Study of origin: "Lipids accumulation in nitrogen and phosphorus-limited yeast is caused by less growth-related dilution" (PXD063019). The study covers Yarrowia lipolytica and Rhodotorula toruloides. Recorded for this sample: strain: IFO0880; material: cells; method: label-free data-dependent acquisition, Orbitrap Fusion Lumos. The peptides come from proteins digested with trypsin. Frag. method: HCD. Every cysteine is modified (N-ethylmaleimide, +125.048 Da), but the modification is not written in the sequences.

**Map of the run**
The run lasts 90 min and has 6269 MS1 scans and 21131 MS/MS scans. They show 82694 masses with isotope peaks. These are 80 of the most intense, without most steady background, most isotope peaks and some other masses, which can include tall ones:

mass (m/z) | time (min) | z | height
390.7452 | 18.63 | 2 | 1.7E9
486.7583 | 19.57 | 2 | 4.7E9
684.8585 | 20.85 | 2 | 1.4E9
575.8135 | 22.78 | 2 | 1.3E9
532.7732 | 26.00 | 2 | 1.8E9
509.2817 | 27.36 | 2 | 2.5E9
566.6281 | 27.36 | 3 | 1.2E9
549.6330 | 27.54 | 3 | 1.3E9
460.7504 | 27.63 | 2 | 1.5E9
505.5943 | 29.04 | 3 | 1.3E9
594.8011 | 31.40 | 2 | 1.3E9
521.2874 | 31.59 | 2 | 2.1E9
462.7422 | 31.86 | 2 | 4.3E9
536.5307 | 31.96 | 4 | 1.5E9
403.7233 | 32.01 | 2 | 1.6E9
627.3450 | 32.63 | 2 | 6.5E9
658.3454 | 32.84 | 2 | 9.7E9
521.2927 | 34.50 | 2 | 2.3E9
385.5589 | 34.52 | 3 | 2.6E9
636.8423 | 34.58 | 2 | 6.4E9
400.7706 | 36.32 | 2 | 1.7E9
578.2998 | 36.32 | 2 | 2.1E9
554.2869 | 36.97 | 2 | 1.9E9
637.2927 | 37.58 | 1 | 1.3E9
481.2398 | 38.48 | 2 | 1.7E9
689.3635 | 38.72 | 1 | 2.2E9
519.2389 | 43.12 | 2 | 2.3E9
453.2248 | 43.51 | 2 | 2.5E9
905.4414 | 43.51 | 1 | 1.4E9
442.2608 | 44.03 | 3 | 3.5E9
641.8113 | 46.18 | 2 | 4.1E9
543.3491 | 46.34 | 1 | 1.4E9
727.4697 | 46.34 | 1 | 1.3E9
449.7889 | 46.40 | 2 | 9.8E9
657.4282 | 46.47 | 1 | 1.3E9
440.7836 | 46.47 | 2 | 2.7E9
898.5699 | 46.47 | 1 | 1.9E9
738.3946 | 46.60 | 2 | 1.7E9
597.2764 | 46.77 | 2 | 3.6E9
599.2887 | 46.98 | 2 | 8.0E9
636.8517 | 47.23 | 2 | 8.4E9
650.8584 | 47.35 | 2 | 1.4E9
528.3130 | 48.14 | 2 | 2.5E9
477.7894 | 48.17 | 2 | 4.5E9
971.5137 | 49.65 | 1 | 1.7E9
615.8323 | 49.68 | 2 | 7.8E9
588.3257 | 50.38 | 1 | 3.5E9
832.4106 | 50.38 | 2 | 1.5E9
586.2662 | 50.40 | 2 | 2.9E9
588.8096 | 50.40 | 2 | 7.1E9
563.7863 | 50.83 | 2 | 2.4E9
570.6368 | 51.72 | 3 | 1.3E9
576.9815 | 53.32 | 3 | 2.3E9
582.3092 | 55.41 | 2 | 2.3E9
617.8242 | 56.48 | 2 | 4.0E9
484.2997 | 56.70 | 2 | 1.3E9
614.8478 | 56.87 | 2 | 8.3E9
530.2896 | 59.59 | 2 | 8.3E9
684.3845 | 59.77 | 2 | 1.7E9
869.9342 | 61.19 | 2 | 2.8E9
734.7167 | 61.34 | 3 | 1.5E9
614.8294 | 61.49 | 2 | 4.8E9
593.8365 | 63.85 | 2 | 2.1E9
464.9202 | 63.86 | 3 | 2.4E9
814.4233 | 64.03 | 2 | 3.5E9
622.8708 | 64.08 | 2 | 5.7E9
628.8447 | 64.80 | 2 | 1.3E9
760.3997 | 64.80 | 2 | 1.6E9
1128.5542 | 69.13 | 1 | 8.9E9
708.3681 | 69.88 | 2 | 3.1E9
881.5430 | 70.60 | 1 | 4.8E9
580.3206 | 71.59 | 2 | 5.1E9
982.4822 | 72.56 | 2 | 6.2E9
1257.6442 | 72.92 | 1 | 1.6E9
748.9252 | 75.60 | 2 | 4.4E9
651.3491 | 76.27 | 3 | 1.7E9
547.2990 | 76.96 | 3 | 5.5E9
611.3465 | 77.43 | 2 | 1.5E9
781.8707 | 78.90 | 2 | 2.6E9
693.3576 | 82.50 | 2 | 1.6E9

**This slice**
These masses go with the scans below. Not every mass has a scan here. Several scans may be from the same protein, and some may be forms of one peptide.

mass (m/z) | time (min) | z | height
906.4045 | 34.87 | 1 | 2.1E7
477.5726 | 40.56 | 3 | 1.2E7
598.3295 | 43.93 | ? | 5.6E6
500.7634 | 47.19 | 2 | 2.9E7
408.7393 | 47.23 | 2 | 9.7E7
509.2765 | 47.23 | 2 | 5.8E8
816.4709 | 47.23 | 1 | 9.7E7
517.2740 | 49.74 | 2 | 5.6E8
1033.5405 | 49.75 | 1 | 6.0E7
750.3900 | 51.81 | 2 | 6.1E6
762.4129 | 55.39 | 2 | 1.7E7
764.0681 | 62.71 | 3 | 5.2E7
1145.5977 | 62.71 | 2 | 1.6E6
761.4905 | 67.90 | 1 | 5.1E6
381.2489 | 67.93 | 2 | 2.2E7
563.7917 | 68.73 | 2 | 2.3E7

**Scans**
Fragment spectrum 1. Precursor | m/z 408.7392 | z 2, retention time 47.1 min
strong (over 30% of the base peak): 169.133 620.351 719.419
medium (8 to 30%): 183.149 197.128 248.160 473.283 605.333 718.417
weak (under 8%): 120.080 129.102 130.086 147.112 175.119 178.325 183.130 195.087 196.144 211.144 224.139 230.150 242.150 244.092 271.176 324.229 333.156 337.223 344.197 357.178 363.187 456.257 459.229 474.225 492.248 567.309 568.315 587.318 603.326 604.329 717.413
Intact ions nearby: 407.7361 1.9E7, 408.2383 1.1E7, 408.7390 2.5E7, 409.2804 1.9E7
Assignment: PVFGQLR, 95%
From: UV excision repair protein RAD23 (FGENESH: predicted gene_2.59, A0A0K3C5Q2)
Fragment ions: 120.080 -> Imm-F; 169.133 -> a_2; 175.119 -> y_1; 197.128 -> b_2; 242.150 -> internal-QL; 271.176 -> y_2-NH3; 333.156 -> internal-FGQ; 344.197 -> b_3; 456.257 -> y_4-NH3; 473.283 -> y_4; 603.326 -> y_5-NH3; 620.351 -> y_5; 719.419 -> y_6

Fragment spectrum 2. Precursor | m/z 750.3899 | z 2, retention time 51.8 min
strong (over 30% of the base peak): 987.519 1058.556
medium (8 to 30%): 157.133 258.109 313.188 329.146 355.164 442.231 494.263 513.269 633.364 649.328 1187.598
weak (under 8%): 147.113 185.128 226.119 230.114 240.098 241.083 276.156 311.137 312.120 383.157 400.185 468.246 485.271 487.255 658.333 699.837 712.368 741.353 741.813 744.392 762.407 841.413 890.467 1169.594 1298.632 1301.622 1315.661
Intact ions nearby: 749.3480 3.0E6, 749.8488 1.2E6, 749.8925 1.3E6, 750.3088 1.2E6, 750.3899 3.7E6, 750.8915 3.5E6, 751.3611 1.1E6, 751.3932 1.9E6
Assignment: AIQEAPQEPFLEK, 99%
From: FGENESH: predicted gene_8.422 protein (FGENESH: predicted gene_8.422, A0A0K3CNF1)
Fragment ions: 147.113 -> y_1; 157.133 -> a_2; 185.128 -> b_2; 226.119 -> internal-PQ; 230.114 -> internal-QE-CO; 240.098 -> internal-QE-H2O; 258.109 -> internal-QE; 276.156 -> y_2; 311.137 -> internal-QEA-H2O; 313.188 -> b_3; 329.146 -> internal-QEA; 355.164 -> internal-PQE; 442.231 -> b_4; 485.271 -> a_5; 487.255 -> internal-EPFL; 494.263 -> y_8 2+; 513.269 -> b_5; 633.364 -> y_5; 649.328 -> y_11-H2O 2+; 658.333 -> y_11 2+; 712.368 -> internal-PQEPFL; 744.392 -> y_6-H2O; 762.407 -> y_6; 890.467 -> y_7; 987.519 -> y_8; 1058.556 -> y_9; 1169.594 -> y_10-H2O; 1187.598 -> y_10; 1298.632 -> y_11-NH3; 1315.661 -> y_11

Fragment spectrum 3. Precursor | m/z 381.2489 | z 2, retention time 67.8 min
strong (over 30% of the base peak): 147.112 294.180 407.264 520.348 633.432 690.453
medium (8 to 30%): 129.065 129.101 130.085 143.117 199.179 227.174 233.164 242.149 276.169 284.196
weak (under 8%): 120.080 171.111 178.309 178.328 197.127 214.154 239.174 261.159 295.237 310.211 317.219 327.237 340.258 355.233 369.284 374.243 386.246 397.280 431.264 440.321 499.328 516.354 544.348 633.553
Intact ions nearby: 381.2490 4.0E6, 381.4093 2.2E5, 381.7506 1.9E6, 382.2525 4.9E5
Assignment: AGLLLFK, 99%
From: Uncharacterized protein (FGENESH: predicted gene_5.224, A0A0K3CD47)
Fragment ions: 120.080 -> Imm-F; 129.065 -> b_2; 129.101 -> y_1-H2O; 130.085 -> y_1-NH3; 143.117 -> internal-GL-CO; 147.112 -> y_1; 171.111 -> internal-GL; 199.179 -> internal-LL-CO; 214.154 -> a_3; 227.174 -> internal-LL; 233.164 -> internal-LF-CO; 242.149 -> b_3; 261.159 -> internal-LF; 276.169 -> y_2-H2O; 284.196 -> internal-GLL; 294.180 -> y_2; 317.219 -> y_5 2+; 327.237 -> a_4; 340.258 -> internal-LLL; 355.233 -> b_4; 374.243 -> internal-LLF; 397.280 -> internal-GLLL; 407.264 -> y_3; 520.348 -> y_4; 633.432 -> y_5; 690.453 -> y_6

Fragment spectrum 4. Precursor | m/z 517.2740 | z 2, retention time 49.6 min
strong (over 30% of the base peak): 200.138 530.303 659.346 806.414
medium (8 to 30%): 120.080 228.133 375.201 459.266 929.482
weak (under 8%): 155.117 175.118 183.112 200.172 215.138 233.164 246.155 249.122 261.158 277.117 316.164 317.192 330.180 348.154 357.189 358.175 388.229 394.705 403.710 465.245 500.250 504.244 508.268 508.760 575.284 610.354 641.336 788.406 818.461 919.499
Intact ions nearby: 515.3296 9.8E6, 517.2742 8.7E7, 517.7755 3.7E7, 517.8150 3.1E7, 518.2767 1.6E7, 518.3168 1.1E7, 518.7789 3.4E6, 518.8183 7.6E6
Assignment: NLFEAAAAAR, 99%
From: UV excision repair protein RAD23 (FGENESH: predicted gene_2.59, A0A0K3C5Q2)
Fragment ions: 120.080 -> Imm-F; 175.118 -> y_1; 200.138 -> a_2; 228.133 -> b_2; 233.164 -> internal-LF-CO; 246.155 -> y_2; 249.122 -> internal-FE-CO; 261.158 -> internal-LF; 277.117 -> internal-FE; 317.192 -> y_3; 330.180 -> y_7 2+; 348.154 -> internal-FEA; 357.189 -> b_3-H2O; 358.175 -> b_3-NH3; 375.201 -> b_3; 388.229 -> y_4; 394.705 -> y_8-H2O 2+; 403.710 -> y_8 2+; 459.266 -> y_5; 504.244 -> b_4; 508.268 -> prec-H2O 2+; 508.760 -> prec-NH3 2+; 530.303 -> y_6; 575.284 -> b_5; 641.336 -> y_7-H2O; 659.346 -> y_7; 806.414 -> y_8; 919.499 -> y_9

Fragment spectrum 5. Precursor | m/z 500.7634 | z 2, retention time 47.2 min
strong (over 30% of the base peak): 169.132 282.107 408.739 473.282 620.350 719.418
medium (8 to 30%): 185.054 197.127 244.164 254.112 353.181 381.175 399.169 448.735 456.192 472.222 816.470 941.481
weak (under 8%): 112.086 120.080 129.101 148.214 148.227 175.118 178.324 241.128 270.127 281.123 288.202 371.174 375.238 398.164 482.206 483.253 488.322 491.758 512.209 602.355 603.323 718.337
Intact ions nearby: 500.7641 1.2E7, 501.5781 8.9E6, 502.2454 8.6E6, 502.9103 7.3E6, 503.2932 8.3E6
Relative to scan 1, the neutral mass is about 184.05 Da heavier. The two peak together, so the shorter may have broken off the longer in the ion source. Recurring here: scan 1's y_1, y_4, y_5 and y_6. Shifted by that mass: scan 1's b_2 to 381.175 (b_4 here).
Assignment: SN(-17.03)PVFGQLR, 75%
From: UV excision repair protein RAD23 (FGENESH: predicted gene_2.59, A0A0K3C5Q2), if the peptide is right
Fragment ions: 112.086 -> Imm-R-NH3; 120.080 -> Imm-F; 169.132 -> internal-PV-CO; 175.118 -> y_1; 185.054 -> b_2; 197.127 -> internal-PV; 254.112 -> a_3; 282.107 -> b_3; 288.202 -> y_2; 353.181 -> a_4; 381.175 -> b_4; 408.739 -> y_7 2+; 448.735 -> y_8-NH3 2+; 473.282 -> y_4; 491.758 -> prec-H2O 2+; 603.323 -> y_5-NH3; 620.350 -> y_5; 719.418 -> y_6; 816.470 -> y_7

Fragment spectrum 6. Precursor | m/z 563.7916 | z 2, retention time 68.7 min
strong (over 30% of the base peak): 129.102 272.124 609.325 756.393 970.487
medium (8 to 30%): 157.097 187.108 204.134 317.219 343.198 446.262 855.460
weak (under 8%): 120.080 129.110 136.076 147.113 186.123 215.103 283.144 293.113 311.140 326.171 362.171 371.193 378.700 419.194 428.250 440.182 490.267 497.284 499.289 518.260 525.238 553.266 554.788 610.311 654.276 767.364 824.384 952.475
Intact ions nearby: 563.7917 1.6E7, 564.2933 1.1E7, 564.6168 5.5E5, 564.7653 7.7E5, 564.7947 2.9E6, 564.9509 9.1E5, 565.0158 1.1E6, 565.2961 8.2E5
Assignment: GVDVFYELGK, 99%
From: Uncharacterized protein (FGENESH: predicted gene_5.224, A0A0K3CD47)
Fragment ions: 120.080 -> Imm-F; 129.102 -> a_2; 136.076 -> Imm-Y; 147.113 -> y_1; 157.097 -> b_2; 186.123 -> y_2-H2O; 187.108 -> y_2-NH3; 204.134 -> y_2; 215.103 -> internal-VD; 272.124 -> b_3; 283.144 -> internal-FY-CO; 293.113 -> internal-YE; 311.140 -> internal-FY; 317.219 -> y_3; 343.198 -> a_4; 362.171 -> internal-DVF; 371.193 -> b_4; 378.700 -> y_6 2+; 428.250 -> y_4-H2O; 440.182 -> internal-FYE; 446.262 -> y_4; 490.267 -> a_5; 518.260 -> b_5; 525.238 -> internal-DVFY; 553.266 -> internal-FYEL; 554.788 -> prec-H2O 2+; 609.325 -> y_5; 756.393 -> y_6; 855.460 -> y_7; 952.475 -> y_8-H2O; 970.487 -> y_8

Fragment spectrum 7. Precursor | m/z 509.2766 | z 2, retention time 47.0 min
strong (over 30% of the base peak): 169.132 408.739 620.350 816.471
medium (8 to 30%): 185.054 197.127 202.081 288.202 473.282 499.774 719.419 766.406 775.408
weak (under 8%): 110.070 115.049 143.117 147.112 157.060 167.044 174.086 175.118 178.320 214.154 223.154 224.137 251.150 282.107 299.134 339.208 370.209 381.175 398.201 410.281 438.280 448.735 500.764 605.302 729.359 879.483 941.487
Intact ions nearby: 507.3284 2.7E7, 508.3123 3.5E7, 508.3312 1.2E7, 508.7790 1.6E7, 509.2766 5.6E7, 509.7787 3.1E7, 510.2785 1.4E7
Compared with scan 1, this peptide measures about 201.07 Da heavier. The two peak together, so the shorter may have broken off the longer in the ion source. Recurring here: that scan's y_1, y_4, y_5 and y_6. Shifted by that mass: that scan's b_2 to 398.201 (b_4 here).
Assignment: SNPVFGQLR, 99%
From: UV excision repair protein RAD23 (FGENESH: predicted gene_2.59, A0A0K3C5Q2)
Fragment ions: 169.132 -> internal-PV-CO; 174.086 -> a_2; 175.118 -> y_1; 185.054 -> b_2-NH3; 197.127 -> internal-PV; 202.081 -> b_2; 282.107 -> b_3-NH3; 288.202 -> y_2; 299.134 -> b_3; 370.209 -> a_4; 381.175 -> b_4-NH3; 398.201 -> b_4; 408.739 -> y_7 2+; 473.282 -> y_4; 500.764 -> prec-NH3 2+; 620.350 -> y_5; 719.419 -> y_6; 816.471 -> y_7

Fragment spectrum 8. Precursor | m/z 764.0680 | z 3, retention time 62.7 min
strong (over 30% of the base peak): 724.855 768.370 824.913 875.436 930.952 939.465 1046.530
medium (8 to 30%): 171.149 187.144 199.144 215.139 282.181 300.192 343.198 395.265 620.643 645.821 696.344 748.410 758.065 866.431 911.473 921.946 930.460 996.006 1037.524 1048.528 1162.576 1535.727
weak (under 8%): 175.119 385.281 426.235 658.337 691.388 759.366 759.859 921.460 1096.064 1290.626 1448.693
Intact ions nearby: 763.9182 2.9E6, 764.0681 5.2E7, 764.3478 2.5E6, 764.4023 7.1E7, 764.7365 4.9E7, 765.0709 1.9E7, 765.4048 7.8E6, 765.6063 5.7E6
Assignment: VVTIQTISGTGANHYGGAFLQR, 99%
From: Aspartate aminotransferase (FGENESH: predicted gene_1.503, A0A0K3C7K8)
Fragment ions: 171.149 -> a_2; 175.119 -> y_1; 187.144 -> internal-TI-CO; 199.144 -> b_2; 215.139 -> internal-TI; 282.181 -> b_3-H2O; 300.192 -> b_3; 343.198 -> internal-TIQ; 395.265 -> b_4-H2O; 645.821 -> y_12 2+; 691.388 -> y_6; 696.344 -> y_13 2+; 724.855 -> y_14 2+; 748.410 -> y_7; 758.065 -> prec-H2O 3+; 759.366 -> y_15-H2O 2+; 759.859 -> y_15-NH3 2+; 768.370 -> y_15 2+; 824.913 -> y_16 2+; 866.431 -> y_17-H2O 2+; 875.436 -> y_17 2+; 911.473 -> y_8; 930.460 -> y_18-H2O 2+; 930.952 -> y_18-NH3 2+; 939.465 -> y_18 2+; 996.006 -> y_19 2+; 1037.524 -> y_20-H2O 2+; 1046.530 -> y_20 2+; 1048.528 -> y_9; 1096.064 -> y_21 2+; 1162.576 -> y_10; 1290.626 -> y_12; 1448.693 -> y_14; 1535.727 -> y_15

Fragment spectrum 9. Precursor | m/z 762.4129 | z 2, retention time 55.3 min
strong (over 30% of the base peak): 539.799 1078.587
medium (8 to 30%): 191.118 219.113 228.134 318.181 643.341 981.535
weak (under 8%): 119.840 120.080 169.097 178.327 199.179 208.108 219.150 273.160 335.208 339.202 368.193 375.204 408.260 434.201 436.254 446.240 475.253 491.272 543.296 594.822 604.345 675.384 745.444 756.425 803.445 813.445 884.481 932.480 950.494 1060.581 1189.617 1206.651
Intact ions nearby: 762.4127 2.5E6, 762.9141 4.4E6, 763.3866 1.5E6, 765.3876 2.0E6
Assignment: AFVQPPAGLPAAQEK, 99%
From: FGENESH: predicted gene_8.422 protein (FGENESH: predicted gene_8.422, A0A0K3CNF1)
Fragment ions: 120.080 -> Imm-F; 169.097 -> internal-PA; 191.118 -> a_2; 219.113 -> b_2; 228.134 -> internal-VQ; 318.181 -> b_3; 339.202 -> internal-PAGL; 368.193 -> internal-PAAQ; 375.204 -> internal-FVQ; 436.254 -> internal-PPAGL; 446.240 -> b_4; 475.253 -> y_4; 491.272 -> y_10 2+; 539.799 -> y_11 2+; 543.296 -> b_5; 594.822 -> y_12-H2O 2+; 643.341 -> y_6; 756.425 -> y_7; 813.445 -> y_8; 884.481 -> y_9; 981.535 -> y_10; 1060.581 -> y_11-H2O; 1078.587 -> y_11; 1189.617 -> y_12-NH3; 1206.651 -> y_12

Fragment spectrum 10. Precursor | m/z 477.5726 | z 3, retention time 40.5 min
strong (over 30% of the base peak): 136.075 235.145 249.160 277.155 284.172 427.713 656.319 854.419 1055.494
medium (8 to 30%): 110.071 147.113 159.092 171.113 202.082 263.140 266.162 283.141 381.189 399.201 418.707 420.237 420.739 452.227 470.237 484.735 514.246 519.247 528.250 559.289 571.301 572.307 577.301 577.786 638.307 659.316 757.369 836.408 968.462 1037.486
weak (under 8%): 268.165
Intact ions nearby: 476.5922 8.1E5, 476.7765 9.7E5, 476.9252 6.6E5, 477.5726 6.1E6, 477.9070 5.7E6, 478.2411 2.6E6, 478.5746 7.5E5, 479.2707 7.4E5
Assignment: IYVSNPTWAN(+0.98)HK, 99%
From: Aspartate aminotransferase (FGENESH: predicted gene_1.503, A0A0K3C7K8)
Fragment ions: 110.071 -> Imm-H; 136.075 -> Imm-Y; 147.113 -> y_1; 159.092 -> Imm-W; 202.082 -> internal-SN; 235.145 -> internal-YV-CO; 249.160 -> a_2; 263.140 -> internal-YV; 266.162 -> y_2-H2O; 277.155 -> b_2; 284.172 -> y_2; 381.189 -> y_3-H2O; 399.201 -> y_3; 418.707 -> y_7-H2O 2+; 427.713 -> y_7 2+; 452.227 -> y_4-H2O; 470.237 -> y_4; 484.735 -> y_8 2+; 519.247 -> y_9-H2O 2+; 528.250 -> y_9 2+; 559.289 -> b_5-H2O; 577.301 -> b_5; 577.786 -> y_10 2+; 656.319 -> y_5; 659.316 -> y_11 2+; 757.369 -> y_6; 836.408 -> y_7-H2O; 854.419 -> y_7; 968.462 -> y_8; 1037.486 -> y_9-H2O; 1055.494 -> y_9

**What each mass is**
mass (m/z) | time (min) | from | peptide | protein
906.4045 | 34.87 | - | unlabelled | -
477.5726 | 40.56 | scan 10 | IYVSNPTWAN(+0.98)HK | Aspartate aminotransferase (A0A0K3C7K8)
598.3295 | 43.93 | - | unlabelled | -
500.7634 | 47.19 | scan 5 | SN(-17.03)PVFGQLR (uncertain) | UV excision repair protein RAD23 (A0A0K3C5Q2), if the peptide is right
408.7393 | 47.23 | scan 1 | PVFGQLR | UV excision repair protein RAD23 (A0A0K3C5Q2)
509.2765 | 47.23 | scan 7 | SNPVFGQLR | UV excision repair protein RAD23 (A0A0K3C5Q2)
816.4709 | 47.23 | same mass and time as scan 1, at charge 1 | PVFGQLR | UV excision repair protein RAD23 (A0A0K3C5Q2)
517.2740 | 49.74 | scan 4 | NLFEAAAAAR | UV excision repair protein RAD23 (A0A0K3C5Q2)
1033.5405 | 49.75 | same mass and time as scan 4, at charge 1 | NLFEAAAAAR | UV excision repair protein RAD23 (A0A0K3C5Q2)
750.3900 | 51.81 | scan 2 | AIQEAPQEPFLEK | FGENESH: predicted gene_8.422 protein (A0A0K3CNF1)
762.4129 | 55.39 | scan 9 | AFVQPPAGLPAAQEK | FGENESH: predicted gene_8.422 protein (A0A0K3CNF1)
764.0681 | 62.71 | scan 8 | VVTIQTISGTGANHYGGAFLQR | Aspartate aminotransferase (A0A0K3C7K8)
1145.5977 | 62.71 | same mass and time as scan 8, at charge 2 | VVTIQTISGTGANHYGGAFLQR | Aspartate aminotransferase (A0A0K3C7K8)
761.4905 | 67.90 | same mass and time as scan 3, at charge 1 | AGLLLFK | Uncharacterized protein (A0A0K3CD47)
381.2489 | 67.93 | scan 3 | AGLLLFK | Uncharacterized protein (A0A0K3CD47)
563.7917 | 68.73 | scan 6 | GVDVFYELGK | Uncharacterized protein (A0A0K3CD47)

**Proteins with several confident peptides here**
- Scans 1, 4 and 7: 3 peptides of UV excision repair protein RAD23 (FGENESH: predicted gene_2.59, A0A0K3C5Q2). These scans cover residues 240-249 and 273-281 of its 403 residues. Scan 5 may belong here too.
- Scans 2 and 9: 2 peptides of FGENESH: predicted gene_8.422 protein (FGENESH: predicted gene_8.422, A0A0K3CNF1). These scans cover residues 451-463 and 470-484 of its 508 residues.
- Scans 3 and 6: 2 peptides of Uncharacterized protein (FGENESH: predicted gene_5.224, A0A0K3CD47). These scans cover residues 801-810 and 851-857 of its 858 residues.
- Scans 8 and 10: 2 peptides of Aspartate aminotransferase (FGENESH: predicted gene_1.503, A0A0K3C7K8). These scans cover residues 128-149 and 164-175 of its 451 residues.